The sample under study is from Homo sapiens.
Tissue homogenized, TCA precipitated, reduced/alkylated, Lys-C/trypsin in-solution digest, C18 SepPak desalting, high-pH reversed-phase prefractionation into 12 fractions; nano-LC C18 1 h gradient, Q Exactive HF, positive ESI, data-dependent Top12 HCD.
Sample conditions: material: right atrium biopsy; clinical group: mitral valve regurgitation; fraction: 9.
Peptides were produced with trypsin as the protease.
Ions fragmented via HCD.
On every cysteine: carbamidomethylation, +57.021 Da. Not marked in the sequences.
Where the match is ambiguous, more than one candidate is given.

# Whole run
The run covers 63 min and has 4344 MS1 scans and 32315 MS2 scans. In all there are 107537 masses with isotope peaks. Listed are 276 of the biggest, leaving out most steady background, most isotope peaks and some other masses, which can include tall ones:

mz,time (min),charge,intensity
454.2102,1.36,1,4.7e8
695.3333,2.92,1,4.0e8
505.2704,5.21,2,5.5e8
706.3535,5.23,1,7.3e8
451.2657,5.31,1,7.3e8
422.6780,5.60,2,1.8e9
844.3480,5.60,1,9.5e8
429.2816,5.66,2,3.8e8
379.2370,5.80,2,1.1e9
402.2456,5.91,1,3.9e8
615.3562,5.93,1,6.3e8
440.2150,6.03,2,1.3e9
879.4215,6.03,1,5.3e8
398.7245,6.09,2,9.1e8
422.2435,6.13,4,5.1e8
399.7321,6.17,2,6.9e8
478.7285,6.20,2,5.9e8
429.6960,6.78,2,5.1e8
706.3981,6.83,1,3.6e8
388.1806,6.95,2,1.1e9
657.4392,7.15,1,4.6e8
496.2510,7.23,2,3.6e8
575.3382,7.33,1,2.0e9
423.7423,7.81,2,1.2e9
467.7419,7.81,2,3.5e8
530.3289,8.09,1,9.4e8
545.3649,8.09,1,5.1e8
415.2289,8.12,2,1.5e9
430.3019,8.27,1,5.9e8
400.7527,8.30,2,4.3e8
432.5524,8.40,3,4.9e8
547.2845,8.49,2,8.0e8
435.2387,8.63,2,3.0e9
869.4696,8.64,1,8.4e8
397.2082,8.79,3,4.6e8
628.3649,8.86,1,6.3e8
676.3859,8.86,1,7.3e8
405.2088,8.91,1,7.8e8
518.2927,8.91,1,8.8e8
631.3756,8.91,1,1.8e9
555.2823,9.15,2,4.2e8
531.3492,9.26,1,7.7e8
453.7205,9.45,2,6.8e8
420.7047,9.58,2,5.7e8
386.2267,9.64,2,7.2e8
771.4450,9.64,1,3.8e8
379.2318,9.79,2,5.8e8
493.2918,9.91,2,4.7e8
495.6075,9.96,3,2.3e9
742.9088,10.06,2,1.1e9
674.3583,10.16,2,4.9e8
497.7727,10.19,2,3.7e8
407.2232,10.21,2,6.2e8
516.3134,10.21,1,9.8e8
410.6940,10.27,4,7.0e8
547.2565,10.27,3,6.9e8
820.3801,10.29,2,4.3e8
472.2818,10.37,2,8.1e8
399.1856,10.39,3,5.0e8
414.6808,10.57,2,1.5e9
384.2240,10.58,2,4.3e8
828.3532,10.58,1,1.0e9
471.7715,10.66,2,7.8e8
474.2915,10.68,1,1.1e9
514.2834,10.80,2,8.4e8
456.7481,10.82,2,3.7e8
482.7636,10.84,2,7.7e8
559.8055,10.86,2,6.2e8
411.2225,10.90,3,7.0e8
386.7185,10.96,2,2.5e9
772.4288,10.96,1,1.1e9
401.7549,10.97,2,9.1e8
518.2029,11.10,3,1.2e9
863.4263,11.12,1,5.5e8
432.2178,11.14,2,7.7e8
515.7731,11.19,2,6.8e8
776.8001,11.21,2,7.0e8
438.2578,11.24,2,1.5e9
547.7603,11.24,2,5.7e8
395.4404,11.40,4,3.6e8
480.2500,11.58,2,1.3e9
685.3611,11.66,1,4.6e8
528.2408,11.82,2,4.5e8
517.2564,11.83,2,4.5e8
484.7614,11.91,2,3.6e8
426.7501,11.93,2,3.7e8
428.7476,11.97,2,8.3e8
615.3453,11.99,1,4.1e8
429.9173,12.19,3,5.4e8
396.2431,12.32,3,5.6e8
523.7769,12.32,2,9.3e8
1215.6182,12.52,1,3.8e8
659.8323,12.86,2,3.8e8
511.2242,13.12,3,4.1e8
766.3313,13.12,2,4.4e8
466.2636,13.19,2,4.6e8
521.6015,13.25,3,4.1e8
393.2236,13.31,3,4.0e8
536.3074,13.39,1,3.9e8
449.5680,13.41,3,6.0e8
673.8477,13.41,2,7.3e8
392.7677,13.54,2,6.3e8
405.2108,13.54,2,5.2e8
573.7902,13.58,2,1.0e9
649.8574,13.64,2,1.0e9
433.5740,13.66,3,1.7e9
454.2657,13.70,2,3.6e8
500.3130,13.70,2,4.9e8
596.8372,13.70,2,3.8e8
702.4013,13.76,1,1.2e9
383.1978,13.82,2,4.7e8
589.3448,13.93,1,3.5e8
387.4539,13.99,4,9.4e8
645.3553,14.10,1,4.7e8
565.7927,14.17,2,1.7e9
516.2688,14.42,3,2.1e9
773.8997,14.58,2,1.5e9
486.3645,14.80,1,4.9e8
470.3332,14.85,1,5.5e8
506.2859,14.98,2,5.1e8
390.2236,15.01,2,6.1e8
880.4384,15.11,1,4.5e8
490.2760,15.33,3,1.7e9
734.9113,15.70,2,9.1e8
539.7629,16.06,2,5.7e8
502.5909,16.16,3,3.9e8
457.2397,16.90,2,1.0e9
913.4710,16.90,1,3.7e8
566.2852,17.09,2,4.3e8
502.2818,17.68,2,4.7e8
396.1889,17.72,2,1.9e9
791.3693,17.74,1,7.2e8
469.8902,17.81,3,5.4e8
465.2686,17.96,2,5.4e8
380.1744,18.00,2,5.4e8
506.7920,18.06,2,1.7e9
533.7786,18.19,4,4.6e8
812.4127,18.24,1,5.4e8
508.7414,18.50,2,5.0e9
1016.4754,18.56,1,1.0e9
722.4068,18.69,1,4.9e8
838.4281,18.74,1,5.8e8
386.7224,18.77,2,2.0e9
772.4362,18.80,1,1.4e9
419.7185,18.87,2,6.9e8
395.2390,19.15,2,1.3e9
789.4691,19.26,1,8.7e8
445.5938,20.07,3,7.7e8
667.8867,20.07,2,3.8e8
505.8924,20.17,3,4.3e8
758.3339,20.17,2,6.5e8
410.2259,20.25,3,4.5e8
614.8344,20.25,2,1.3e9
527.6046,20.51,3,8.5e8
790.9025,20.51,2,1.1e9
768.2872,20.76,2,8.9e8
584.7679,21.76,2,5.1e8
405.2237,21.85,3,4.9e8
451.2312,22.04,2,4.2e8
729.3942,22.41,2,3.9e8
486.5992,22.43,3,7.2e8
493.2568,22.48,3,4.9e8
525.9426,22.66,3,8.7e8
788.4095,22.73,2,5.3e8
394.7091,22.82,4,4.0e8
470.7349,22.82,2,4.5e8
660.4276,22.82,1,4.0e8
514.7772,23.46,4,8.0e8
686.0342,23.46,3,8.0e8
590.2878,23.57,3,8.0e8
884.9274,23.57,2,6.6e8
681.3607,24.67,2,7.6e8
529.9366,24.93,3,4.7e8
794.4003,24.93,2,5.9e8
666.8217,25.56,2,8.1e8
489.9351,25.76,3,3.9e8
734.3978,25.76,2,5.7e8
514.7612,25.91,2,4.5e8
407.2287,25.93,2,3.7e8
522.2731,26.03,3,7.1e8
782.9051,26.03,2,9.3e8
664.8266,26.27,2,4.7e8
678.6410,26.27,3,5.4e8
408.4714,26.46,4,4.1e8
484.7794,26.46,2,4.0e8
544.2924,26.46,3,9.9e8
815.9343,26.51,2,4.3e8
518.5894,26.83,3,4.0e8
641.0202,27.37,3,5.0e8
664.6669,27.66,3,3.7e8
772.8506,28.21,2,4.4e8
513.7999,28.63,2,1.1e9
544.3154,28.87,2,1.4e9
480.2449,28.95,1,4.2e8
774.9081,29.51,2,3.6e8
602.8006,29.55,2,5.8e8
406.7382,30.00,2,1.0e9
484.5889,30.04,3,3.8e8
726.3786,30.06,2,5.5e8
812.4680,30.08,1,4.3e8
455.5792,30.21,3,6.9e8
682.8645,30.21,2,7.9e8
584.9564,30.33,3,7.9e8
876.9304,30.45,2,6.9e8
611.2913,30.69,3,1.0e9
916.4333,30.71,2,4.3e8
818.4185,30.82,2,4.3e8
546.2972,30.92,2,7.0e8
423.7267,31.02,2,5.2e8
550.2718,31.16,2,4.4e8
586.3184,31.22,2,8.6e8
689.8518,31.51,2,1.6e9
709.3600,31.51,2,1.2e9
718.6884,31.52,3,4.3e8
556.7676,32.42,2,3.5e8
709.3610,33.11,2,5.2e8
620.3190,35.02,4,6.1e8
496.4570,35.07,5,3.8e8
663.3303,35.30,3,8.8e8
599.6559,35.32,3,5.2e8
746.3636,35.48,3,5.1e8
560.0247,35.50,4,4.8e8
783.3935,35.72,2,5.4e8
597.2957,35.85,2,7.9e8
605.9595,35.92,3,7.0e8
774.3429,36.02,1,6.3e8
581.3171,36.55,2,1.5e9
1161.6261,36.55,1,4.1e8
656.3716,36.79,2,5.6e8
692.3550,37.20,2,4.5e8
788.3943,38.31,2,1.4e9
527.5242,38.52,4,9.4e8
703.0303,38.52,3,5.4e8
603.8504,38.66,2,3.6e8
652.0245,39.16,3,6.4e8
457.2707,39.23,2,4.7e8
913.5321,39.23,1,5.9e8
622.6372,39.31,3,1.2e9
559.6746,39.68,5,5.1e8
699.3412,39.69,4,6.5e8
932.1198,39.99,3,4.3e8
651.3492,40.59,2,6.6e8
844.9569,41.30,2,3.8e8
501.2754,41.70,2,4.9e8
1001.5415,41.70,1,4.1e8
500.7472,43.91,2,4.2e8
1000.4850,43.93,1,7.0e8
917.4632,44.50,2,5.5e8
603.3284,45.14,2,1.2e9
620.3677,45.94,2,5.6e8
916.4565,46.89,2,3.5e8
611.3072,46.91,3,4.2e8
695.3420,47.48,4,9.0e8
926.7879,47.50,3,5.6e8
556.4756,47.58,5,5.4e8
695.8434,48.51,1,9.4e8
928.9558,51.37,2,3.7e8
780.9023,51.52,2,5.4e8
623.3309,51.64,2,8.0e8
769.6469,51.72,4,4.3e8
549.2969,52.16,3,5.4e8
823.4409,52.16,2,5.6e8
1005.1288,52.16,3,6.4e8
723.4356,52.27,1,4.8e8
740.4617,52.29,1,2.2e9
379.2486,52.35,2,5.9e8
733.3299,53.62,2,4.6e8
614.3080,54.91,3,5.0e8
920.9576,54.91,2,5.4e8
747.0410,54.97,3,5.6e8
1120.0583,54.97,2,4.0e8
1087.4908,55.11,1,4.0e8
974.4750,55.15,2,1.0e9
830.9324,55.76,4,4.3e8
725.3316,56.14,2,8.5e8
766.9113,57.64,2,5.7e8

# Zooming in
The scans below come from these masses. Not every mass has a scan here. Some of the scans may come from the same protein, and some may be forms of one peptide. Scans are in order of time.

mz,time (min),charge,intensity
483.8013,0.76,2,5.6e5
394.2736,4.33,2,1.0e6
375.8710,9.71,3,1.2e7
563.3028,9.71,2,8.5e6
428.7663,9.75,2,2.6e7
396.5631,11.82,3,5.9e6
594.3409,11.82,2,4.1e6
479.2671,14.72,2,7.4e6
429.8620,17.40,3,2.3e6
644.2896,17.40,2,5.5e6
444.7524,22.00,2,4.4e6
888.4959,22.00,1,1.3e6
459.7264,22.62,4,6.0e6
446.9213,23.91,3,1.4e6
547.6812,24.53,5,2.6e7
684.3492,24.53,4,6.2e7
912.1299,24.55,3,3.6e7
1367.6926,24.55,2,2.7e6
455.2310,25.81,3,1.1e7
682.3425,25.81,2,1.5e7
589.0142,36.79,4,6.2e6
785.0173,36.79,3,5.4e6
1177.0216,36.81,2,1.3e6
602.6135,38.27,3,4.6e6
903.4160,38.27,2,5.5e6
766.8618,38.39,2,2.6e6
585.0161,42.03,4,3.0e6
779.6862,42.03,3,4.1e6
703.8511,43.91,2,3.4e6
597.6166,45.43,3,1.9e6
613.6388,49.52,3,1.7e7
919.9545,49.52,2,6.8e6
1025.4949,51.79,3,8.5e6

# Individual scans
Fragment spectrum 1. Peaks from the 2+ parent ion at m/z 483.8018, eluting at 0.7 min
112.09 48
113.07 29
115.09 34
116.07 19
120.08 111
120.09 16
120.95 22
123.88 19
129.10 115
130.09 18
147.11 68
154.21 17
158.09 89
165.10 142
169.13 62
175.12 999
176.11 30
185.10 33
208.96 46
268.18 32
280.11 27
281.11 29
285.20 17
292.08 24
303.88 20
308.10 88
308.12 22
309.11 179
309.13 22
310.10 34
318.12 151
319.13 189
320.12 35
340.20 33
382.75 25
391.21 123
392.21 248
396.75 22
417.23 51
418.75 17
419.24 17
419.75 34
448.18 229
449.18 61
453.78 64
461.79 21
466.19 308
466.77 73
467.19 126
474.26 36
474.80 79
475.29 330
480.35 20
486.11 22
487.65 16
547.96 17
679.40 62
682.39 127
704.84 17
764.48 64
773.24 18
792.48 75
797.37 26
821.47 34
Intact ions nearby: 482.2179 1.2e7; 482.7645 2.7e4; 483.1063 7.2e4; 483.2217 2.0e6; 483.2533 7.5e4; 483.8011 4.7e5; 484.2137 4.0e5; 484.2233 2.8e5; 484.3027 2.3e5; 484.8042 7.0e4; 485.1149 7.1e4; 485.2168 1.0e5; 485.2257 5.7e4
Top candidate: KRVGTHIR [fairly confident]
Protein: Large ribosomal subunit protein eL36 (RPL36, Q9Y3U8)
Peaks accounted for: [(112.09, "immonium R-NH3"), (158.09, "y1-NH3"), (175.12, "y1"), (268.18, "b2-NH3"), (285.20, "b2"), (340.20, "b6++"), (396.75, "b7++"), (419.75, "y7++"), (474.80, "p-H2O++"), (475.29, "p-NH3++"), (679.40, "b6"), (682.39, "y6"), (764.48, "a7"), (792.48, "b7"), (821.47, "y7-NH3")]

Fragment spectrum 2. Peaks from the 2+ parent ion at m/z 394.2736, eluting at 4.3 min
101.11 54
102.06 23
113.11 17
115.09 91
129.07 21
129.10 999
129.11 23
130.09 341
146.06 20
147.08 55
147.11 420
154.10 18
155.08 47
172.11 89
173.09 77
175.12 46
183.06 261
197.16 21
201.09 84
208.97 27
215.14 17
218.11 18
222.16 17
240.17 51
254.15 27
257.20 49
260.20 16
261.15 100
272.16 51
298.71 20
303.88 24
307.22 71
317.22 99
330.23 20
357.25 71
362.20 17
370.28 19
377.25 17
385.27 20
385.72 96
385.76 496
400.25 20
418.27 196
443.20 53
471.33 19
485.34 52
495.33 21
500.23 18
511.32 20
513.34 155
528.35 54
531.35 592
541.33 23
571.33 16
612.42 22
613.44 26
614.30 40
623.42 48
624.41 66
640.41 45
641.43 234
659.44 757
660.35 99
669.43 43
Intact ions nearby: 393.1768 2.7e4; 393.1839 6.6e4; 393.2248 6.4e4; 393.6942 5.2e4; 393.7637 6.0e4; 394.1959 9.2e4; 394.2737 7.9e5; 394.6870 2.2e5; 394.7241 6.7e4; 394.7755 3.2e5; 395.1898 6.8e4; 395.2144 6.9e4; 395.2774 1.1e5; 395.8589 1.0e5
Top candidate: KKLTGIK [confident]
Protein: Cofilin-1 (CFL1, P23528)
Peaks accounted for: [(101.11, "a1"), (129.10, "y1-H2O"), (130.09, "y1-NH3"), (147.11, "y1"), (215.14, "internal LT"), (240.17, "b2-NH3"), (254.15, "internal LTG-H2O"), (257.20, "b2"), (260.20, "y2"), (272.16, "internal LTG"), (317.22, "y3"), (330.23, "y6++"), (370.28, "b3"), (385.27, "p-H2O++"), (385.76, "p-NH3++"), (400.25, "y4-H2O"), (418.27, "y4"), (471.33, "b4"), (511.32, "b5-NH3"), (513.34, "y5-H2O"), (528.35, "b5"), (531.35, "y5"), (613.44, "a6"), (623.42, "b6-H2O"), (624.41, "b6-NH3"), (641.43, "b6"), (659.44, "y6")]

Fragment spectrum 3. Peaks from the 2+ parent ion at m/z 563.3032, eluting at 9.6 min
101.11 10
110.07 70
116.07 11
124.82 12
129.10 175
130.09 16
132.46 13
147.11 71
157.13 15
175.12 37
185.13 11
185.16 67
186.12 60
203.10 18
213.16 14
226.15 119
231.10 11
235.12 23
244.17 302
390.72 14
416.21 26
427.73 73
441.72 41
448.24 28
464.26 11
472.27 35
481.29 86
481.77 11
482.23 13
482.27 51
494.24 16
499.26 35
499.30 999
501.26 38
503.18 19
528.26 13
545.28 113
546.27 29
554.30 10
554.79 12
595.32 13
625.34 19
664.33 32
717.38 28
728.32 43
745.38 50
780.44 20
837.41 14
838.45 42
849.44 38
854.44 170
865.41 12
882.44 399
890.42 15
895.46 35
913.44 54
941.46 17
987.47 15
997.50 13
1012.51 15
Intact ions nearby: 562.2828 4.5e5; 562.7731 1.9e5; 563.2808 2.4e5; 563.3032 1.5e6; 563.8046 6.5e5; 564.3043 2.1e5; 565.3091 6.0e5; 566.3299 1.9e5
Top candidate: LACRPFHPK [confident]
Protein: 3-oxoacyl-[acyl-carrier-protein] synthase, mitochondrial (OXSM, Q9NWU1)
Peaks accounted for: [(101.11, "immonium K"), (110.07, "immonium H"), (129.10, "y1-H2O"), (130.09, "y1-NH3"), (147.11, "y1"), (157.13, "a2"), (185.13, "b2"), (226.15, "y2-H2O"), (244.17, "y2"), (441.72, "b7++"), (501.26, "b4"), (554.30, "p-H2O++"), (554.79, "p-H2O++ isotope"), (625.34, "y5"), (717.38, "a6"), (745.38, "b6"), (854.44, "a7"), (865.41, "b7-NH3"), (882.44, "b7"), (1012.51, "y8")]

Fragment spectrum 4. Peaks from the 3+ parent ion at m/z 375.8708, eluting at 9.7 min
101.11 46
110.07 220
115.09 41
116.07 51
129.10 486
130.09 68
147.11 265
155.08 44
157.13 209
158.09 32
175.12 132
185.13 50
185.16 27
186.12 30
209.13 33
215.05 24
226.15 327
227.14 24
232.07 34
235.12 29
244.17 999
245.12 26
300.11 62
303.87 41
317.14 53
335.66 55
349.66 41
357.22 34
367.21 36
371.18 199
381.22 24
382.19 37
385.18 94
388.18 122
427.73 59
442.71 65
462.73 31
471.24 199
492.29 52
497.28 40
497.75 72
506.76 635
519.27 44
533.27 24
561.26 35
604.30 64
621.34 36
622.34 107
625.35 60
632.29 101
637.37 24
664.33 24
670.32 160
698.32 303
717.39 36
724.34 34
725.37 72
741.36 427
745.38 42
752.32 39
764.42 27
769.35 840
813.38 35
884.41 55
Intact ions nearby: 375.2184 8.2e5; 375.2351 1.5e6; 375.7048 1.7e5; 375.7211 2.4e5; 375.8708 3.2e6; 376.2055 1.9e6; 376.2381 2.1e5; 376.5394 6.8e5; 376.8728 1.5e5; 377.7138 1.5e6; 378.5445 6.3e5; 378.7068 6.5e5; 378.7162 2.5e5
Same neutral mass as scan 3, at another charge and at about the same time. Shared peaks include that scan's b2, b6, y1, y2 and y5.
Top candidate: LACRPFHPK [confident]
Protein: 3-oxoacyl-[acyl-carrier-protein] synthase, mitochondrial (OXSM, Q9NWU1)
Peaks accounted for: [(101.11, "immonium K"), (110.07, "immonium H"), (129.10, "y1-H2O"), (130.09, "y1-NH3"), (147.11, "y1"), (157.13, "a2"), (185.13, "b2"), (226.15, "y2-H2O"), (227.14, "y2-NH3"), (244.17, "y2"), (381.22, "y3"), (382.19, "internal PFH"), (388.18, "internal ACR"), (462.73, "y7-NH3++"), (471.24, "y7++"), (506.76, "y8++"), (561.26, "internal CRPF"), (625.35, "y5"), (717.39, "a6"), (745.38, "b6"), (764.42, "y6-NH3")]

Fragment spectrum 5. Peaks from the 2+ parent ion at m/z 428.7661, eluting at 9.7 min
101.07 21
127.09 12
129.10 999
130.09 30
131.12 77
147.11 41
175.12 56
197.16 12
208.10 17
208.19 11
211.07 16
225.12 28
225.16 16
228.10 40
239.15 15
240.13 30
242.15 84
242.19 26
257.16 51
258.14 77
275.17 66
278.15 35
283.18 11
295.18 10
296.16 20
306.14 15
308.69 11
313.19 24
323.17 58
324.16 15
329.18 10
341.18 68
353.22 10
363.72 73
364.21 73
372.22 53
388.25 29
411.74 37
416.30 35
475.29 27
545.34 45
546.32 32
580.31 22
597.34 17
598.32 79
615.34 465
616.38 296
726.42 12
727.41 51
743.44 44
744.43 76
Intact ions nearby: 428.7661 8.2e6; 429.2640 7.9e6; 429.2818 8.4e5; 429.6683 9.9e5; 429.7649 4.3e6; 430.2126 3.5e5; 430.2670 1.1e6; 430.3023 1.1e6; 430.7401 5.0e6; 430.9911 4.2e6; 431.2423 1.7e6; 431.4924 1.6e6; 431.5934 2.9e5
Top candidate: no confident match

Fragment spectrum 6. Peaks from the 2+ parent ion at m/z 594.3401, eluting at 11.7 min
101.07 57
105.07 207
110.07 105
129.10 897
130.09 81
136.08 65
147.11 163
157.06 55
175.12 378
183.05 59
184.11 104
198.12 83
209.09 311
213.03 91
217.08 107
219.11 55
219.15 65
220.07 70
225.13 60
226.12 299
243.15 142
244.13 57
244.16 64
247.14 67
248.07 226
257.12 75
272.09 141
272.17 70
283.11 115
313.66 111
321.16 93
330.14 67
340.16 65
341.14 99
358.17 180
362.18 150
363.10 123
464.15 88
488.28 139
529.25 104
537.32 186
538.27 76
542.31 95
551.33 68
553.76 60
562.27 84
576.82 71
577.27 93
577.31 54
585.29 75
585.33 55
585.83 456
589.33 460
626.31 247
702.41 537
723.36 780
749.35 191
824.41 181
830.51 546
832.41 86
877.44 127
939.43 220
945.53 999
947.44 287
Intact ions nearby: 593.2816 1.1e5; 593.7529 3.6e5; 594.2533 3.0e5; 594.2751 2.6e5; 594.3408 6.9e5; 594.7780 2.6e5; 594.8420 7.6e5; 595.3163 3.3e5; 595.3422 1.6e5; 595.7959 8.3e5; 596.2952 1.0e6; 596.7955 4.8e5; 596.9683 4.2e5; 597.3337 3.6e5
Top candidate: NKDKLTALER [confident]
Protein: Serine/threonine/tyrosine-interacting-like protein 2 (STYXL2, Q5VZP5)
Peaks accounted for: [(175.12, "y1"), (225.13, "b2-H2O"), (226.12, "b2-NH3"), (243.15, "b2"), (340.16, "b3-H2O"), (341.14, "b3-NH3"), (358.17, "b3"), (488.28, "y4"), (537.32, "y9++"), (585.33, "p-H2O++"), (585.83, "p-NH3++"), (589.33, "y5"), (702.41, "y6"), (830.51, "y7"), (945.53, "y8")]
Probably mixed in: SCDTPPPCPR/2 at m/z 593.75, with b2 248.07, y2 272.17, b3 363.10, b4 464.15, y4 529.25, y5 626.31, y6 723.36, y7 824.41, y8 939.43

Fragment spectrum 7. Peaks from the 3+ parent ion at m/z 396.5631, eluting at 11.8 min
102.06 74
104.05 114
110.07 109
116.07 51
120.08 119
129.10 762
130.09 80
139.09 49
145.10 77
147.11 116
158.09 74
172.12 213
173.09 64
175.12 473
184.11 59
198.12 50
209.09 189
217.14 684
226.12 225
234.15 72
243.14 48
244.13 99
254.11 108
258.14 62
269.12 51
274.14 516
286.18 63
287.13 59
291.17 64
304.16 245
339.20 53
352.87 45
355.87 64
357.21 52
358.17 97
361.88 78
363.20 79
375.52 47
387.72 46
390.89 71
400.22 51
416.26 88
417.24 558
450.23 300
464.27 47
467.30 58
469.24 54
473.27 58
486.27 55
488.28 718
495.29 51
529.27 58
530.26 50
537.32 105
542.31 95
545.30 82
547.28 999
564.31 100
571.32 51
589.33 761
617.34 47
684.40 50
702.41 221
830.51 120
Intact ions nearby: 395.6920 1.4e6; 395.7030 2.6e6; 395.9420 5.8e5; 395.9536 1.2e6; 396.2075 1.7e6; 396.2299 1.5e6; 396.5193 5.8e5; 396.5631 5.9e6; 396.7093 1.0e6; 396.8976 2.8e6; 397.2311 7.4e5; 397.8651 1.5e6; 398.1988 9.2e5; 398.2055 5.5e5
The same neutral mass as scan 6, at another charge and at about the same time. The peaks in common include that scan's b2, b3, y1, y4, y5, y6, y7 and y9++.
Top candidate: NKDKLTALER [confident]
Protein: Serine/threonine/tyrosine-interacting-like protein 2 (STYXL2, Q5VZP5)
Peaks accounted for: [(102.06, "immonium E"), (145.10, "internal TA-CO"), (158.09, "y1-NH3"), (173.09, "internal TA"), (175.12, "y1"), (226.12, "b2-NH3"), (243.14, "b2"), (244.13, "internal KD"), (287.13, "y2-NH3"), (291.17, "b5-H2O++"), (304.16, "y2"), (357.21, "internal DKL"), (358.17, "b3"), (390.89, "p-NH3+++"), (400.22, "y3-NH3"), (417.24, "y3"), (464.27, "y8-H2O++"), (469.24, "b4-NH3"), (473.27, "y8++"), (486.27, "b4"), (488.28, "y4"), (537.32, "y9++"), (571.32, "y5-H2O"), (589.33, "y5"), (684.40, "y6-H2O"), (702.41, "y6"), (830.51, "y7")]

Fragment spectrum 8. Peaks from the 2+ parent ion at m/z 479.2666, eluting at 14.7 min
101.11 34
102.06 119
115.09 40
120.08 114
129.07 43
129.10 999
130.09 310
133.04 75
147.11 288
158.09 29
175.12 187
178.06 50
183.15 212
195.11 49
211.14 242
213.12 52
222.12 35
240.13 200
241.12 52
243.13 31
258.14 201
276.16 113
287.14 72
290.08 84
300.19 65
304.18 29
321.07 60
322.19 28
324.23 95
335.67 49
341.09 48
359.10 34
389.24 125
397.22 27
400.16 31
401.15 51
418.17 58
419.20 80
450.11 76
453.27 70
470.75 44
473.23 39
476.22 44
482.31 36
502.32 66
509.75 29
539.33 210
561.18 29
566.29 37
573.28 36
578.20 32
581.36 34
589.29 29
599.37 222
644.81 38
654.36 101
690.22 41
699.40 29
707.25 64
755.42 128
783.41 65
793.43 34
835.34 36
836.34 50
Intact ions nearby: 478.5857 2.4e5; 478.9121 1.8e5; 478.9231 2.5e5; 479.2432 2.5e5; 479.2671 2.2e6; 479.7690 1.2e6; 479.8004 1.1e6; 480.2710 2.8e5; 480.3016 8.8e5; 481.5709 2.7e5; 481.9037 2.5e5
Top candidate: FRDGPPLR [confident]
Protein: Eukaryotic translation initiation factor 4H (EIF4H, Q15056)
Peaks accounted for: [(120.08, "immonium F"), (158.09, "y1-NH3"), (175.12, "y1"), (287.14, "b5++"), (304.18, "b2"), (335.67, "b6++"), (397.22, "y7-NH3++"), (419.20, "b3"), (470.75, "p-NH3++"), (476.22, "b4"), (482.31, "y4"), (539.33, "y5"), (573.28, "b5"), (654.36, "y6"), (755.42, "a7"), (783.41, "b7"), (793.43, "y7-NH3")]

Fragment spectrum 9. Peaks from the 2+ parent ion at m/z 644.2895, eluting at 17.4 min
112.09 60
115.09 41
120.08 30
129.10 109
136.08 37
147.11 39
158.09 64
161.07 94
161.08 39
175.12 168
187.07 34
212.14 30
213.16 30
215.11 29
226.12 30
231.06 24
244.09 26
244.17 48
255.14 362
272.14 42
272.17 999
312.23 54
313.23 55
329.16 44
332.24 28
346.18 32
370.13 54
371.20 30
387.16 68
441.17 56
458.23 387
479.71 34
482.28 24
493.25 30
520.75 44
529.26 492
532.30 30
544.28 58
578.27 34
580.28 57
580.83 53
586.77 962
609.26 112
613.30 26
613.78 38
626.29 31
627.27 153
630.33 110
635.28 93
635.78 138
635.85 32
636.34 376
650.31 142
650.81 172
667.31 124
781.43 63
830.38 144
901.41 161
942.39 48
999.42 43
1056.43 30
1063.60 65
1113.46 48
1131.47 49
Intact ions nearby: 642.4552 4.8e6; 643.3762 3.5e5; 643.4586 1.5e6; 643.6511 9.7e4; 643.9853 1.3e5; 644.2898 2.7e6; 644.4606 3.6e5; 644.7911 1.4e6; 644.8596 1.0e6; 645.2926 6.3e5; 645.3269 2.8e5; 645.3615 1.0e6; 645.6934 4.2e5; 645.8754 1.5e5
Top candidate: DDRAYSSFGGGR [confident]
Protein: Eukaryotic translation initiation factor 4H (EIF4H, Q15056)
Peaks accounted for: [(112.09, "immonium R-NH3"), (120.08, "immonium F"), (136.08, "immonium Y"), (158.09, "y1-NH3"), (175.12, "y1"), (215.11, "y2-NH3"), (231.06, "b2"), (272.14, "y3-NH3"), (329.16, "y4-NH3"), (346.18, "y4"), (370.13, "b3-NH3"), (387.16, "b3"), (441.17, "b4-NH3"), (493.25, "y5"), (520.75, "y10-NH3++"), (529.26, "y10++"), (580.28, "y6"), (586.77, "y11++"), (635.28, "p-H2O++"), (635.78, "p-NH3++"), (667.31, "y7"), (830.38, "y8"), (901.41, "y9"), (942.39, "b8"), (999.42, "b9"), (1056.43, "b10"), (1113.46, "b11")]

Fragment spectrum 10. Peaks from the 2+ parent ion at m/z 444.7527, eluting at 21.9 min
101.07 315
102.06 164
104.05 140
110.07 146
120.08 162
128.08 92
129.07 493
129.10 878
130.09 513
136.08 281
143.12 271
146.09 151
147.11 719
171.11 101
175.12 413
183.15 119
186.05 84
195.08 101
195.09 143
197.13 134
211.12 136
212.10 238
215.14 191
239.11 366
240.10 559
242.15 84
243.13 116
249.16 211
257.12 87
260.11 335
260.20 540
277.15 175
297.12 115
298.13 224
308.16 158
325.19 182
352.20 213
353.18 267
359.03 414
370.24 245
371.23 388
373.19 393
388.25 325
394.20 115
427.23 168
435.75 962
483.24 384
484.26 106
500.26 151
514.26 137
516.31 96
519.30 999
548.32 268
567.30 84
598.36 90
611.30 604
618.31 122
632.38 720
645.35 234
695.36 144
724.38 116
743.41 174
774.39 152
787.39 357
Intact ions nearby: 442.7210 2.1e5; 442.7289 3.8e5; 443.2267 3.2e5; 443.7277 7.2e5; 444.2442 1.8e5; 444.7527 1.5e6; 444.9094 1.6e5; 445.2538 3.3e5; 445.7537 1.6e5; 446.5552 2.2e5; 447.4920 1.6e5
Top candidate: QQIMQLK [fairly confident]
Protein: Glypican-1 (GPC1, P35052)
Peaks accounted for: [(101.07, "a1"), (104.05, "immonium M"), (129.10, "y1-H2O"), (130.09, "y1-NH3"), (147.11, "y1"), (239.11, "b2-H2O"), (240.10, "b2-NH3"), (242.15, "internal QI"), (257.12, "b2"), (260.11, "internal MQ"), (260.20, "y2"), (352.20, "b3-H2O"), (353.18, "b3-NH3"), (370.24, "y3-H2O"), (371.23, "y3-NH3"), (373.19, "internal QIM"), (388.25, "y3"), (435.75, "p-H2O++"), (483.24, "b4-H2O"), (519.30, "y4"), (611.30, "b5-H2O"), (632.38, "y5"), (724.38, "b6-H2O"), (743.41, "y6-NH3")]

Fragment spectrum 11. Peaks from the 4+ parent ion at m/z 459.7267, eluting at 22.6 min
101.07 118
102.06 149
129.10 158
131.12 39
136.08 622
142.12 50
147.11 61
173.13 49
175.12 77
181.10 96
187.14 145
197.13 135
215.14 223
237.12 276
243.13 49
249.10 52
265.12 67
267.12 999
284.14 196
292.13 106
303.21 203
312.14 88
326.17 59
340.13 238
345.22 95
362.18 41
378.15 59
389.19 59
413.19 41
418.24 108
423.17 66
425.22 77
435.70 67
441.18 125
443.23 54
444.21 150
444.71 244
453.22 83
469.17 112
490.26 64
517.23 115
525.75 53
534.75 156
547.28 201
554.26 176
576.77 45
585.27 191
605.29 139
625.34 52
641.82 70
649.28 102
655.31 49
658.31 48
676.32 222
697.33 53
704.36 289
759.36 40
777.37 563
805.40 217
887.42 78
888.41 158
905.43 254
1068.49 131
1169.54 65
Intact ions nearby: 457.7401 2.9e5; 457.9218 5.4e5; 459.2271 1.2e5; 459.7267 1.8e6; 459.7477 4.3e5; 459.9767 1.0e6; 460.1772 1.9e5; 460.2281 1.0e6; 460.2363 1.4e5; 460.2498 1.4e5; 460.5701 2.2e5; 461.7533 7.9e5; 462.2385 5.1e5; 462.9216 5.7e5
Top candidate: none found

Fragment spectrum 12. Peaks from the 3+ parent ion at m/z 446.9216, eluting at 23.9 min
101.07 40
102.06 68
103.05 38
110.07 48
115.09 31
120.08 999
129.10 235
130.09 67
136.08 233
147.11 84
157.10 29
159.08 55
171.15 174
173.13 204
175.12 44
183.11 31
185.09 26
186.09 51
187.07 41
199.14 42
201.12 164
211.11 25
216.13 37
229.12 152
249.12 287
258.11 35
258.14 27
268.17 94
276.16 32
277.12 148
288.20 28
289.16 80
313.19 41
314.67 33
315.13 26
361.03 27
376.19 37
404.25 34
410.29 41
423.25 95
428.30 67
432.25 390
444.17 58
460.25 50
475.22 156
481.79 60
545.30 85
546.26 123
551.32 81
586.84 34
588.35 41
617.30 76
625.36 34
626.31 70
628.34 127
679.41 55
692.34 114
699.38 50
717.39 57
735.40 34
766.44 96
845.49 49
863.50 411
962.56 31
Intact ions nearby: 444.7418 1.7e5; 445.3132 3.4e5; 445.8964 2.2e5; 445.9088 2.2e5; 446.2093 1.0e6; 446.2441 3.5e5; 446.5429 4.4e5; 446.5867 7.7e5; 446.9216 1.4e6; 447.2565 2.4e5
Top candidate: FEVVPSKFKEK picked at isotope +1 [confident]
Protein: Probable bifunctional dTTP/UTP pyrophosphatase/methyltransferase protein (ASMTL, O95671)
Peaks accounted for: [(102.06, "immonium E"), (120.08, "immonium F"), (129.10, "y1-H2O"), (130.09, "y1-NH3"), (147.11, "y1"), (157.10, "internal PS-CO"), (171.15, "internal VV-CO"), (185.09, "internal PS"), (199.14, "internal VV"), (201.12, "internal EV-CO"), (211.11, "internal EV-H2O"), (216.13, "internal SK"), (229.12, "internal EV"), (249.12, "a2"), (258.14, "y2-H2O"), (276.16, "y2"), (277.12, "b2"), (313.19, "internal PSK"), (376.19, "b3"), (404.25, "y3"), (423.25, "y7-H2O++"), (432.25, "y7++"), (460.25, "internal PSKF"), (481.79, "y8++"), (551.32, "y4"), (586.84, "y10-H2O++"), (588.35, "internal PSKFK"), (679.41, "y5"), (717.39, "internal PSKFKE"), (766.44, "y6"), (845.49, "y7-H2O"), (863.50, "y7"), (962.56, "y8")]

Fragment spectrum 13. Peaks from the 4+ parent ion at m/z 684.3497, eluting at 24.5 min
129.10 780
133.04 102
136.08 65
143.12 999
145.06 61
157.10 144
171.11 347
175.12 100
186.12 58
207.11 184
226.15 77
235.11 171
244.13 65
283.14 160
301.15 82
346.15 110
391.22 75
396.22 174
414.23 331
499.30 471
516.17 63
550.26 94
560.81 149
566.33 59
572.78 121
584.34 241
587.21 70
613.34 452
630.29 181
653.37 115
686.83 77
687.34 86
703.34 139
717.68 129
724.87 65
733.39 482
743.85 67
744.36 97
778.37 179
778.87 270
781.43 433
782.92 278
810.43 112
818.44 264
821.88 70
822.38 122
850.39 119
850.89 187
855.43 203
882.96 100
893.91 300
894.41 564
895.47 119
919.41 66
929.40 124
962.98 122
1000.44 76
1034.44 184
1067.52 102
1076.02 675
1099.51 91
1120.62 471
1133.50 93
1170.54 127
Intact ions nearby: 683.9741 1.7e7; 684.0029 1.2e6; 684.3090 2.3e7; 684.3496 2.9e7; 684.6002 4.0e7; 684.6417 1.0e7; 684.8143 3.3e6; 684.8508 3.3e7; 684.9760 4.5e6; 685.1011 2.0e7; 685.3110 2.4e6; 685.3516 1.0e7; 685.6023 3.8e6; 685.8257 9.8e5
Top candidate: AVGDKLPECEAVCGKPKNPANPVQR [confident]
Protein: Haptoglobin (HP, P00738) (or a close relative)
Peaks accounted for: [(129.10, "internal VG-CO"), (133.04, "immonium C(cam)"), (143.12, "a2"), (157.10, "internal VG"), (171.11, "b2"), (175.12, "y1"), (186.12, "internal GK"), (226.15, "internal KP"), (244.13, "internal DK"), (283.14, "internal NPA"), (301.15, "internal GDK"), (346.15, "internal CGK"), (391.22, "y7++"), (414.23, "internal GDKL"), (499.30, "y4"), (516.17, "internal PECE"), (550.26, "b10++"), (560.81, "y10++"), (566.33, "b6-H2O"), (584.34, "b6"), (587.21, "internal PECEA"), (613.34, "y5"), (653.37, "y12++"), (717.68, "y19+++"), (724.87, "y13-NH3++"), (733.39, "y13++"), (781.43, "y7"), (782.92, "y14++"), (810.43, "b8"), (818.44, "y15++"), (855.43, "y23+++"), (882.96, "y16++"), (895.47, "y8"), (962.98, "y17++"), (1067.52, "y19-NH3++"), (1076.02, "y19++"), (1099.51, "b10"), (1120.62, "y10"), (1170.54, "b11")]

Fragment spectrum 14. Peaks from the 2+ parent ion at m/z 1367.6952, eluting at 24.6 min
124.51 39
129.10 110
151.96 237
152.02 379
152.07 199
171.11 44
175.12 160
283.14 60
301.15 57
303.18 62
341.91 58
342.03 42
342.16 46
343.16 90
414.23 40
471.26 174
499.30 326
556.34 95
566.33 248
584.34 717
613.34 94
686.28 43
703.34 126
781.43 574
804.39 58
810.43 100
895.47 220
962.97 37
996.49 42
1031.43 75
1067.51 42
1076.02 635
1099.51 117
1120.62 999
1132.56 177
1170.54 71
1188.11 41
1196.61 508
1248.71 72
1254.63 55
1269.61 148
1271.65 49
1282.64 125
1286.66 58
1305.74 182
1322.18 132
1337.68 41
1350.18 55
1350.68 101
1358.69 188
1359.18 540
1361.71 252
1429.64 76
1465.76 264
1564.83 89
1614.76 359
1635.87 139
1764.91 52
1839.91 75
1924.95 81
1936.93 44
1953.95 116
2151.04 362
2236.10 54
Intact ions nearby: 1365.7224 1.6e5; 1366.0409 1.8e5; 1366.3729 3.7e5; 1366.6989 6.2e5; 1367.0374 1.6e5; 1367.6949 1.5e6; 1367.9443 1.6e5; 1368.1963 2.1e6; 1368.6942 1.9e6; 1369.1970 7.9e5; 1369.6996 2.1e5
Same neutral mass as scan 13, in a different charge state and at about the same time. Recurring here: scan 13's y1, y4, y5, y7, y8, y10, y17++ and y19++.
Top candidate: AVGDKLPECEAVCGKPKNPANPVQR [confident]
Protein: Haptoglobin (HP, P00738) (or a close relative)
Peaks accounted for: [(171.11, "b2"), (175.12, "y1"), (283.14, "internal NPA"), (301.15, "internal GDK"), (303.18, "y2"), (343.16, "b4"), (414.23, "internal GDKL"), (471.26, "b5"), (499.30, "y4"), (556.34, "a6"), (566.33, "b6-H2O"), (584.34, "b6"), (613.34, "y5"), (686.28, "internal PECEAV"), (781.43, "y7"), (810.43, "b8"), (895.47, "y8"), (962.97, "y17++"), (1067.51, "y19-NH3++"), (1076.02, "y19++"), (1099.51, "b10"), (1120.62, "y10"), (1132.56, "y20++"), (1170.54, "b11"), (1188.11, "y21-NH3++"), (1196.61, "y21++"), (1248.71, "y11"), (1269.61, "b12"), (1282.64, "y23++"), (1305.74, "y12"), (1358.69, "p-H2O++"), (1359.18, "p-NH3++"), (1429.64, "b13"), (1465.76, "y13"), (1564.83, "y14"), (1614.76, "b15"), (1635.87, "y15"), (1764.91, "y16"), (1839.91, "b17"), (1924.95, "y17"), (1936.93, "b18-NH3"), (1953.95, "b18"), (2151.04, "y19")]

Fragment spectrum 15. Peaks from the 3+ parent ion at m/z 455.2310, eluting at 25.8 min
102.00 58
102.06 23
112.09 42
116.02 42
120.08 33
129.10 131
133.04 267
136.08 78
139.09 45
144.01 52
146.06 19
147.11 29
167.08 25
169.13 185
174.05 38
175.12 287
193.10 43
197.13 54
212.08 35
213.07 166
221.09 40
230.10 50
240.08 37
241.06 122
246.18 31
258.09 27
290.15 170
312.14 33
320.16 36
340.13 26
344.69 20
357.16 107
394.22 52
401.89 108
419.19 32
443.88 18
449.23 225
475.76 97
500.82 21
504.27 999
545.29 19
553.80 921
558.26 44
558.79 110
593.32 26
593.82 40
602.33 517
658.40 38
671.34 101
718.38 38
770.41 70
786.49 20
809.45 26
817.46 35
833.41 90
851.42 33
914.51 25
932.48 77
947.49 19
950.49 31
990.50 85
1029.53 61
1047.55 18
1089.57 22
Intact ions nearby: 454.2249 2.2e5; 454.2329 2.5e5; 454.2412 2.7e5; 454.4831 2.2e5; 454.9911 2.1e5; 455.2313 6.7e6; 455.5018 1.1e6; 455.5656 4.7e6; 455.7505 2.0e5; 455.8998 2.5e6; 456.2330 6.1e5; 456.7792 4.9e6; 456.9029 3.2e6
Top candidate: CPVGYVLREDR [confident]
Protein: Fibrillin-1 (FBN1, P35555)
Peaks accounted for: [(102.06, "immonium E"), (112.09, "immonium R-NH3"), (133.04, "a1"), (136.08, "immonium Y"), (169.13, "internal PV-CO"), (175.12, "y1"), (193.10, "internal GY-CO"), (197.13, "internal PV"), (221.09, "internal GY"), (230.10, "a2"), (240.08, "b2-H2O"), (258.09, "b2"), (290.15, "y2"), (320.16, "internal VGY"), (344.69, "y5++"), (357.16, "b3"), (394.22, "y6++"), (401.89, "y10+++"), (419.19, "y3"), (449.23, "p-H2O+++"), (475.76, "y7++"), (504.27, "y8++"), (545.29, "y9-NH3++"), (553.80, "y9++"), (558.26, "y4-NH3"), (593.32, "y10-H2O++"), (593.82, "y10-NH3++"), (602.33, "y10++"), (671.34, "y5-NH3"), (770.41, "y6-NH3"), (990.50, "y8-NH3"), (1089.57, "y9-NH3")]

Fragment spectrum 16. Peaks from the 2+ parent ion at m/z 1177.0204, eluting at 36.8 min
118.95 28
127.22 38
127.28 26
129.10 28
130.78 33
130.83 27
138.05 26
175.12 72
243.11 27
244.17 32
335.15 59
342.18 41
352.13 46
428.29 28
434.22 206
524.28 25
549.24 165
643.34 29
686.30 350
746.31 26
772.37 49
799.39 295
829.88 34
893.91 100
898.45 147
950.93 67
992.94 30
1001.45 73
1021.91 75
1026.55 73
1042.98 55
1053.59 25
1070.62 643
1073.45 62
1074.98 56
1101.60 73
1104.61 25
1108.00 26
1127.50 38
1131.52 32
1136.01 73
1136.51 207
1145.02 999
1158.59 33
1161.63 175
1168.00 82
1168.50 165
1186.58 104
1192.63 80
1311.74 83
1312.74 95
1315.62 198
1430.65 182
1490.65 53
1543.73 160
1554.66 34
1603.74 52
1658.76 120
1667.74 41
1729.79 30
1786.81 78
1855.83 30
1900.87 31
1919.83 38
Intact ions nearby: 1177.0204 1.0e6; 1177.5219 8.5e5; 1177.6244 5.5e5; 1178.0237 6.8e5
Top candidate: GFM(ox)TNGADIDECKVIHDVCR [confident]
Protein: Fibrillin-1 (FBN1, P35555)
Peaks accounted for: [(175.12, "y1"), (243.11, "internal NGA"), (335.15, "y2"), (352.13, "b3"), (434.22, "y3"), (549.24, "y4"), (686.30, "y5"), (746.31, "b8-CH4SO"), (772.37, "y12++"), (799.39, "y6"), (829.88, "y13++"), (893.91, "y15++"), (898.45, "y7"), (950.93, "y16++"), (992.94, "y17-NH3++"), (1001.45, "y17++"), (1026.55, "y8"), (1042.98, "y18-CH4SO++"), (1074.98, "y18++"), (1145.02, "p-CH4SO++"), (1168.50, "p-NH3++"), (1186.58, "y9"), (1315.62, "y10"), (1430.65, "y11"), (1490.65, "b14-CH4SO"), (1543.73, "y12"), (1554.66, "b14"), (1603.74, "b15-CH4SO"), (1658.76, "y13"), (1667.74, "b15"), (1729.79, "y14"), (1786.81, "y15"), (1855.83, "b17-CH4SO"), (1900.87, "y16"), (1919.83, "b17")]

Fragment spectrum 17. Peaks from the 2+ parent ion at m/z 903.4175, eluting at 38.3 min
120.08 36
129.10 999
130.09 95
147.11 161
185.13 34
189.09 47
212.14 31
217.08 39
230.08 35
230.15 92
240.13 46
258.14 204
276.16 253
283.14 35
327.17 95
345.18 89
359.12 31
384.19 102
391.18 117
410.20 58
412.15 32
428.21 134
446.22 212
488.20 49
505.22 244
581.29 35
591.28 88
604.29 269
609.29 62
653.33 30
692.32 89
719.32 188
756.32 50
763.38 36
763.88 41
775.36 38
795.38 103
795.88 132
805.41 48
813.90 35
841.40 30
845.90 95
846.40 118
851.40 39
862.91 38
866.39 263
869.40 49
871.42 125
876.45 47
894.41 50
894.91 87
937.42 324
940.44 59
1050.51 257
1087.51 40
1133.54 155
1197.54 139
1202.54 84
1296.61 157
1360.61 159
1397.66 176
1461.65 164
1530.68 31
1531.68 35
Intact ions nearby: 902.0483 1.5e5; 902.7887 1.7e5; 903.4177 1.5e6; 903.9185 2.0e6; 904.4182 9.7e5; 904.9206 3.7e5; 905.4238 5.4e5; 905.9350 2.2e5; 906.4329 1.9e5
Top candidate: DTKTYM(ox)LAFDVNDEK [confident]
Protein: Alpha-1-acid glycoprotein 1 (ORM1, P02763)
Peaks accounted for: [(120.08, "immonium F"), (129.10, "y1-H2O"), (130.09, "y1-NH3"), (147.11, "y1"), (185.13, "internal LA"), (189.09, "a2"), (212.14, "internal TK-H2O"), (217.08, "b2"), (230.08, "internal ND"), (230.15, "internal TK"), (258.14, "y2-H2O"), (276.16, "y2"), (327.17, "b3-H2O"), (345.18, "b3"), (359.12, "internal NDE"), (391.18, "y3"), (412.15, "internal TYM(ox)"), (428.21, "b4-H2O"), (446.22, "b4"), (488.20, "y4-NH3"), (505.22, "y4"), (581.29, "a5"), (591.28, "b5-H2O"), (604.29, "y5"), (609.29, "b5"), (692.32, "b6-CH4SO"), (719.32, "y6"), (756.32, "b6"), (763.38, "y13-CH4SO++"), (763.88, "y13-CH4SO++ isotope"), (795.38, "y13++"), (795.88, "y13++ isotope"), (805.41, "b7-CH4SO"), (813.90, "y14-CH4SO++"), (845.90, "y14++"), (846.40, "y14++ isotope"), (851.40, "b7-H2O"), (866.39, "y7"), (869.40, "b7"), (871.42, "p-CH4SO++"), (876.45, "b8-CH4SO"), (894.41, "p-H2O++"), (894.91, "p-NH3++"), (937.42, "y8"), (940.44, "b8"), (1050.51, "y9"), (1087.51, "b9"), (1133.54, "y10-CH4SO"), (1197.54, "y10"), (1202.54, "b10"), (1296.61, "y11-CH4SO"), (1360.61, "y11"), (1397.66, "y12-CH4SO"), (1461.65, "y12"), (1530.68, "b13"), (1531.68, "b13 isotope")]

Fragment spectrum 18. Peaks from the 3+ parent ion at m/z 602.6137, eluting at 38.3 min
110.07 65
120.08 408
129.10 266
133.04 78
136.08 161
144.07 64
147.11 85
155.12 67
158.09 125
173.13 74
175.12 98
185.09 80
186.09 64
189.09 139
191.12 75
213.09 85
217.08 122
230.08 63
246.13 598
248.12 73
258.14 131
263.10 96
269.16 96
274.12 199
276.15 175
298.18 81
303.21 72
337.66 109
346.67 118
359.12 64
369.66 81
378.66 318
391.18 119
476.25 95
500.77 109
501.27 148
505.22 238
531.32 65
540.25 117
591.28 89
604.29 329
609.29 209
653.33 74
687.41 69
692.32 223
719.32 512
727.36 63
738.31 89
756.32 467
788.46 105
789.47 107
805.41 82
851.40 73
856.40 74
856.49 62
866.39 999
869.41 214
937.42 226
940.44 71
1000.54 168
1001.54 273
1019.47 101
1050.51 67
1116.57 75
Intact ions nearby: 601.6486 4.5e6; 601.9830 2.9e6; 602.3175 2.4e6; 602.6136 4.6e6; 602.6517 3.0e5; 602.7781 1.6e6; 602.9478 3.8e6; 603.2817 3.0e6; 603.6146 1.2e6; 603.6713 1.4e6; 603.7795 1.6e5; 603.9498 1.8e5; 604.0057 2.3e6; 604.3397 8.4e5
The same neutral mass as scan 17, in a different charge state and at about the same time. Recurring here: that scan's y2, y3, y4, y5, y6, y7, y8 and y9.
Top candidate: DTKTYM(ox)LAFDVNDEK [confident]
Protein: Alpha-1-acid glycoprotein 1 (ORM1, P02763)
Peaks accounted for: [(120.08, "immonium F"), (129.10, "y1-H2O"), (136.08, "immonium Y"), (147.11, "y1"), (189.09, "a2"), (217.08, "b2"), (230.08, "internal ND"), (258.14, "y2-H2O"), (263.10, "internal FD"), (276.15, "y2"), (359.12, "internal NDE"), (369.66, "b6-H2O++"), (378.66, "b6++"), (391.18, "y3"), (505.22, "y4"), (540.25, "internal KTYM(ox)"), (604.29, "y5"), (609.29, "b5"), (692.32, "b6-CH4SO"), (719.32, "y6"), (738.31, "b6-H2O"), (756.32, "b6"), (805.41, "b7-CH4SO"), (851.40, "b7-H2O"), (866.39, "y7"), (869.41, "b7"), (937.42, "y8"), (940.44, "b8"), (1050.51, "y9")]
Probably mixed in: CILTTVDPDTGVIDRK/3 at m/z 601.65, with b2 274.12, y2 303.21, y4 531.32, y6 687.41, y7 788.46, y9 1000.54

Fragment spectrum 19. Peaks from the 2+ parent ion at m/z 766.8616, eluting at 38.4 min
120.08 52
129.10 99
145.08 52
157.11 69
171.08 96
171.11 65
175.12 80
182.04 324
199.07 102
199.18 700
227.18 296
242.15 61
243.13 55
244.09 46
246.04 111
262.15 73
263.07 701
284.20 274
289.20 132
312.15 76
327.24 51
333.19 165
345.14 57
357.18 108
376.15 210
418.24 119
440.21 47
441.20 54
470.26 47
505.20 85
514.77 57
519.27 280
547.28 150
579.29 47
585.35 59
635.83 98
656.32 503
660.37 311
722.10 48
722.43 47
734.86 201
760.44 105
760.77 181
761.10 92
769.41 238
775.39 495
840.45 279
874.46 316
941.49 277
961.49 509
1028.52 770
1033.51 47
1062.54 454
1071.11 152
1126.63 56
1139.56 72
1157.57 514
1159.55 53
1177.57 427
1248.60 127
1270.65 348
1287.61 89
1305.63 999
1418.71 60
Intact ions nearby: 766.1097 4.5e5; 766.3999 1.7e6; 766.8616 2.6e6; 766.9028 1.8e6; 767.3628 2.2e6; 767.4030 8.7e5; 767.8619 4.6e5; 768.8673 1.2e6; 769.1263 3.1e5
Top candidate: DM(ox)LESTAIHWASR [confident]
Protein: Ankyrin repeat domain-containing protein 1 (ANKRD1, Q15327)
Peaks accounted for: [(157.11, "y1-H2O"), (175.12, "y1"), (199.07, "b2-CH4SO"), (262.15, "y2"), (263.07, "b2"), (312.15, "b3-CH4SO"), (333.19, "y3"), (376.15, "b3"), (441.20, "b4-CH4SO"), (505.20, "b4"), (514.77, "y9++"), (519.27, "y4"), (579.29, "y10++"), (635.83, "y11++"), (656.32, "y5"), (734.86, "p-CH4SO++"), (769.41, "y6"), (840.45, "y7"), (941.49, "y8"), (1028.52, "y9"), (1139.56, "y10-H2O"), (1157.57, "y10"), (1270.65, "y11")]

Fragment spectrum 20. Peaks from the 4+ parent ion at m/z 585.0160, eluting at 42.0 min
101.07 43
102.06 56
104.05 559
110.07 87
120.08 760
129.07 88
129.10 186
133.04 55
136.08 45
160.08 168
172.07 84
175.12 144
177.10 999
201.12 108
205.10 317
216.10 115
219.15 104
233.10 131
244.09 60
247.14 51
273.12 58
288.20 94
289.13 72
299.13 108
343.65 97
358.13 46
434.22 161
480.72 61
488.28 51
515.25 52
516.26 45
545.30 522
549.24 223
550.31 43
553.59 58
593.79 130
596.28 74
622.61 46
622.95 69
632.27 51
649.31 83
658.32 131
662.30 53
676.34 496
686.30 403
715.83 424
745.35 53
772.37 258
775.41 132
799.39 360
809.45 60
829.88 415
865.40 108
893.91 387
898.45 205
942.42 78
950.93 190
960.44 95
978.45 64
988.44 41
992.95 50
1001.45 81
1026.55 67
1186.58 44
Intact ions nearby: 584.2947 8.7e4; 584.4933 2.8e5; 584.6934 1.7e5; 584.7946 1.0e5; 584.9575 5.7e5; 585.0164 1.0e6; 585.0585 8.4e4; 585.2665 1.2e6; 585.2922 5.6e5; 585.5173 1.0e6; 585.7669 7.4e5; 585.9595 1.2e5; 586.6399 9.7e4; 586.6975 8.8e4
Against scan 16, this peptide measures about 15.99 Da lighter. The peaks in common include scan 16's y7, y8, y9, y12++, y13++, y15++, y16++ and y17++.
Top candidate: GFMTNGADIDECKVIHDVCR [confident]
Protein: Fibrillin-1 (FBN1, P35555)
Peaks accounted for: [(101.07, "internal GA-CO"), (102.06, "immonium E"), (104.05, "immonium M"), (110.07, "immonium H"), (120.08, "immonium F"), (129.07, "internal GA"), (133.04, "immonium C(cam)"), (172.07, "internal NG"), (175.12, "y1"), (177.10, "a2"), (205.10, "b2"), (216.10, "internal TN"), (233.10, "internal MT"), (244.09, "internal GAD"), (273.12, "internal TNG"), (289.13, "internal CK"), (343.65, "y5++"), (358.13, "internal NGAD"), (434.22, "y3"), (515.25, "y12+++"), (549.24, "y4"), (553.59, "y13+++"), (593.79, "y9++"), (596.28, "y15+++"), (649.31, "y10-H2O++"), (658.32, "y10++"), (686.30, "y5"), (715.83, "y11++"), (772.37, "y12++"), (799.39, "y6"), (829.88, "y13++"), (865.40, "y14++"), (893.91, "y15++"), (898.45, "y7"), (942.42, "y16-NH3++"), (950.93, "y16++"), (992.95, "b18-H2O++"), (1001.45, "y17++"), (1026.55, "y8"), (1186.58, "y9")]
Probably mixed in: VFDKESNGTVMGAELR/3 at m/z 584.96, with b2 247.14, y2 288.20, y4 488.28, y5 545.30, y6 676.34, y7 775.41, b9 978.45

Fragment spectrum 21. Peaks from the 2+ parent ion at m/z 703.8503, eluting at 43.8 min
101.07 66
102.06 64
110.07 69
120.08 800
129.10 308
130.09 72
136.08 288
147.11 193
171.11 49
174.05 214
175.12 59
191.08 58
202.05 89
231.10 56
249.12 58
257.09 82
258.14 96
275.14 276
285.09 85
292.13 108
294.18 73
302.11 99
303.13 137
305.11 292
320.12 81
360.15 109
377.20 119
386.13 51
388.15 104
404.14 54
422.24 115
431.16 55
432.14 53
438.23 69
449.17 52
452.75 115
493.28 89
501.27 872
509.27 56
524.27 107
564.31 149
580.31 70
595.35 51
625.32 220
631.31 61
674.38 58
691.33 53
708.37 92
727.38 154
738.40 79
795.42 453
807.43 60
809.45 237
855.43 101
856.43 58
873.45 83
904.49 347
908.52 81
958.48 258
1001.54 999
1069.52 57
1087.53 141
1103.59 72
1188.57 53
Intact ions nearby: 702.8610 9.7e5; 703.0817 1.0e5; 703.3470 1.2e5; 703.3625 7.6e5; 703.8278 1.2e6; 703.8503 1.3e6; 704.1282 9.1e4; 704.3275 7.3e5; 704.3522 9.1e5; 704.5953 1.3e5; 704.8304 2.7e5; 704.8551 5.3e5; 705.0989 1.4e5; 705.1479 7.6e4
Top candidate: (fo)-EFTPPVQAAYQK [leaning]
Protein: Hemoglobin subunit beta (HBB, P68871) (or a close relative), if the peptide is right
Peaks accounted for: [(101.07, "immonium Q"), (102.06, "immonium E"), (120.08, "immonium F"), (129.10, "y1-H2O"), (130.09, "y1-NH3"), (136.08, "immonium Y"), (147.11, "y1"), (249.12, "internal FT"), (258.14, "y2-NH3"), (292.13, "internal YQ"), (294.18, "internal PPV"), (305.11, "b2"), (388.15, "b3-H2O"), (422.24, "internal PPVQ"), (438.23, "y3"), (452.75, "y8++"), (493.28, "internal PPVQA"), (501.27, "y9++"), (509.27, "y4"), (564.31, "internal PPVQAA"), (580.31, "y5"), (691.33, "y6-NH3"), (708.37, "y6"), (807.43, "y7"), (904.49, "y8"), (1001.54, "y9")]

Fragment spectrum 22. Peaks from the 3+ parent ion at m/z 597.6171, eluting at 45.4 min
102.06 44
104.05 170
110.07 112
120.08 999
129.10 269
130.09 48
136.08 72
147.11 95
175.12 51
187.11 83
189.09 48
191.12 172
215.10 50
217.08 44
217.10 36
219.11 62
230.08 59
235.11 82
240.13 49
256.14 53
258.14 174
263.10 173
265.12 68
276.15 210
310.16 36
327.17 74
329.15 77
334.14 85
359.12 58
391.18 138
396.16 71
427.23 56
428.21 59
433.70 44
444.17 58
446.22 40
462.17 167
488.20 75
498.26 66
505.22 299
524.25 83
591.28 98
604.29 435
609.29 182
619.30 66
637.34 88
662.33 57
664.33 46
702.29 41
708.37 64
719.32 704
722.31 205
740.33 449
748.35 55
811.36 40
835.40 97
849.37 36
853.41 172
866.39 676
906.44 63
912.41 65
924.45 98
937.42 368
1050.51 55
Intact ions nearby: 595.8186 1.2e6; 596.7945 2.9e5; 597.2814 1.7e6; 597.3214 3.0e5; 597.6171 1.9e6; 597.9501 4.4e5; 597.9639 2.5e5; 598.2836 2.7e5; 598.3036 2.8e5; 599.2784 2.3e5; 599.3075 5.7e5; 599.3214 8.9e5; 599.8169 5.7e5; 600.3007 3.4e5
Top candidate: DTKTYMLAFDVNDEK picked at isotope +1 [confident]
Protein: Alpha-1-acid glycoprotein 1 (ORM1, P02763)
Peaks accounted for: [(102.06, "immonium E"), (104.05, "immonium M"), (120.08, "immonium F"), (129.10, "y1-H2O"), (130.09, "y1-NH3"), (136.08, "immonium Y"), (147.11, "y1"), (189.09, "a2"), (191.12, "internal AF-CO"), (215.10, "b4-NH3++"), (217.08, "b2"), (219.11, "internal AF"), (230.08, "internal ND"), (235.11, "internal FD-CO"), (258.14, "y2-H2O"), (263.10, "internal FD"), (265.12, "internal TY"), (276.15, "y2"), (327.17, "b3-H2O"), (329.15, "internal DVN"), (334.14, "internal AFD"), (359.12, "internal NDE"), (391.18, "y3"), (396.16, "internal TYM"), (428.21, "b4-H2O"), (433.70, "y7++"), (444.17, "internal DVND"), (446.22, "b4"), (488.20, "y4-NH3"), (505.22, "y4"), (524.25, "internal KTYM"), (591.28, "y10++"), (604.29, "y5"), (609.29, "b5"), (702.29, "y6-NH3"), (719.32, "y6"), (722.31, "b6-H2O"), (740.33, "b6"), (835.40, "b7-H2O"), (849.37, "y7-NH3"), (853.41, "b7"), (866.39, "y7"), (906.44, "b8-H2O"), (924.45, "b8"), (937.42, "y8"), (1050.51, "y9")]

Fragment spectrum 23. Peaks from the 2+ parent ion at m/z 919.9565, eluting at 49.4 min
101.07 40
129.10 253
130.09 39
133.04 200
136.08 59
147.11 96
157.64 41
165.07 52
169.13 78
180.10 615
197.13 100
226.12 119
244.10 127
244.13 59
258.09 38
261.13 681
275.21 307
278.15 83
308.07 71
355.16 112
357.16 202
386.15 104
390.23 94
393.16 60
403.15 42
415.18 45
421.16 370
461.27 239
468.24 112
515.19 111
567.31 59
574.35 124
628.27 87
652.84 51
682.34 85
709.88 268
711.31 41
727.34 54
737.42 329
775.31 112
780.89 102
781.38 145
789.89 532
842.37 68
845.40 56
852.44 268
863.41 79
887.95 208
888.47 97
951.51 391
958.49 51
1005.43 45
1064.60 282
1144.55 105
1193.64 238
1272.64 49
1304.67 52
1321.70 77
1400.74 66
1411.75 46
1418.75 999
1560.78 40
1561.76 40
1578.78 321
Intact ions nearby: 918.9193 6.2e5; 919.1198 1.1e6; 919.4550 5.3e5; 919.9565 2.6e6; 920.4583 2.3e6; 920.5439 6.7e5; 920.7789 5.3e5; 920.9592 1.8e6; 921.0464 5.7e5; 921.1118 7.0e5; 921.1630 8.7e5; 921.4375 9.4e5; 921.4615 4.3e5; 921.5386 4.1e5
Top candidate: LM(ox)CPQEIVDYIADKK [confident]
Protein: Acyl carrier protein, mitochondrial (NDUFAB1, O14561)
Peaks accounted for: [(101.07, "immonium Q"), (129.10, "y1-H2O"), (130.09, "y1-NH3"), (133.04, "immonium C(cam)"), (136.08, "immonium Y"), (147.11, "y1"), (197.13, "b2-CH4SO"), (226.12, "internal PQ"), (244.13, "internal DK"), (258.09, "internal CP"), (261.13, "b2"), (275.21, "y2"), (308.07, "internal M(ox)C"), (355.16, "internal PQE"), (357.16, "b3-CH4SO"), (386.15, "internal CPQ"), (390.23, "y3"), (393.16, "a3"), (403.15, "b3-H2O"), (421.16, "b3"), (461.27, "y4"), (468.24, "internal PQEI"), (515.19, "internal CPQE"), (567.31, "internal PQEIV"), (574.35, "y5"), (652.84, "y11-NH3++"), (682.34, "internal PQEIVD"), (709.88, "y12++"), (711.31, "b6-CH4SO"), (737.42, "y6"), (775.31, "b6"), (780.89, "y13-H2O++"), (781.38, "y13-NH3++"), (789.89, "y13++"), (852.44, "y7"), (863.41, "y14++"), (887.95, "p-CH4SO++"), (951.51, "y8"), (1064.60, "y9"), (1193.64, "y10"), (1304.67, "y11-NH3"), (1321.70, "y11"), (1400.74, "y12-H2O"), (1418.75, "y12"), (1560.78, "y13-H2O"), (1561.76, "y13-NH3"), (1578.78, "y13")]

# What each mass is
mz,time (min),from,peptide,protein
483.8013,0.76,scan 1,KRVGTHIR,RPL36
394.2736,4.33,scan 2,KKLTGIK,CFL1
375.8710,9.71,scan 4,LACRPFHPK,OXSM
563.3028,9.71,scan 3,LACRPFHPK,OXSM
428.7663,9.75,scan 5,unknown,-
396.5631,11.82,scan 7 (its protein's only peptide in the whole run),NKDKLTALER,STYXL2 (rests on one peptide)
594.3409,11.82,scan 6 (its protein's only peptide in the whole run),NKDKLTALER,STYXL2 (rests on one peptide)
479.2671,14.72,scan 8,FRDGPPLR,EIF4H
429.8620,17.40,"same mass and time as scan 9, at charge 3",DDRAYSSFGGGR,EIF4H
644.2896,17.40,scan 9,DDRAYSSFGGGR,EIF4H
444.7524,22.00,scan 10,QQIMQLK,GPC1
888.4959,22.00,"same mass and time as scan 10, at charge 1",QQIMQLK,GPC1
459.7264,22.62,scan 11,unknown,-
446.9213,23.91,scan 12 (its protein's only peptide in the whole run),FEVVPSKFKEK picked at isotope +1,ASMTL (rests on one peptide)
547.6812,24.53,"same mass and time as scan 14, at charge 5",AVGDKLPECEAVCGKPKNPANPVQR,HP (or a close relative)
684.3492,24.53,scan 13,AVGDKLPECEAVCGKPKNPANPVQR,HP (or a close relative)
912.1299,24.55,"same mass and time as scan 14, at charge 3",AVGDKLPECEAVCGKPKNPANPVQR,HP (or a close relative)
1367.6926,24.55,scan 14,AVGDKLPECEAVCGKPKNPANPVQR,HP (or a close relative)
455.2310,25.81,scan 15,CPVGYVLREDR,FBN1
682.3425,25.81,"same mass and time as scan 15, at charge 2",CPVGYVLREDR,FBN1
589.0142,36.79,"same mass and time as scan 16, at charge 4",GFM(ox)TNGADIDECKVIHDVCR,FBN1
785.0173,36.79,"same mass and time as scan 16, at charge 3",GFM(ox)TNGADIDECKVIHDVCR,FBN1
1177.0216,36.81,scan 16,GFM(ox)TNGADIDECKVIHDVCR,FBN1
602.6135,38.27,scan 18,DTKTYM(ox)LAFDVNDEK,ORM1
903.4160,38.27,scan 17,DTKTYM(ox)LAFDVNDEK,ORM1
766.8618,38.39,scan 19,DM(ox)LESTAIHWASR,ANKRD1
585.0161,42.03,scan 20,GFMTNGADIDECKVIHDVCR,FBN1
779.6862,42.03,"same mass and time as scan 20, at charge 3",GFMTNGADIDECKVIHDVCR,FBN1
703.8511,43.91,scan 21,(fo)-EFTPPVQAAYQK (uncertain),"HBB (or a close relative), if the peptide is right"
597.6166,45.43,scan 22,DTKTYMLAFDVNDEK picked at isotope +1,ORM1
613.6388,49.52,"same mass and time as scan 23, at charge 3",LM(ox)CPQEIVDYIADKK,NDUFAB1
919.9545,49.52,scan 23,LM(ox)CPQEIVDYIADKK,NDUFAB1
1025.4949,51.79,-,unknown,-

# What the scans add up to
- Scans 8 and 9: 2 peptides of Eukaryotic translation initiation factor 4H (EIF4H, Q15056). These scans cover residues 8-19 and 184-191 of its 248 residues.
- Scans 15, 16 and 20: 2 peptides of Fibrillin-1 (FBN1, P35555). These scans cover residues 2232-2242 and 2395-2414 of its 2871 residues.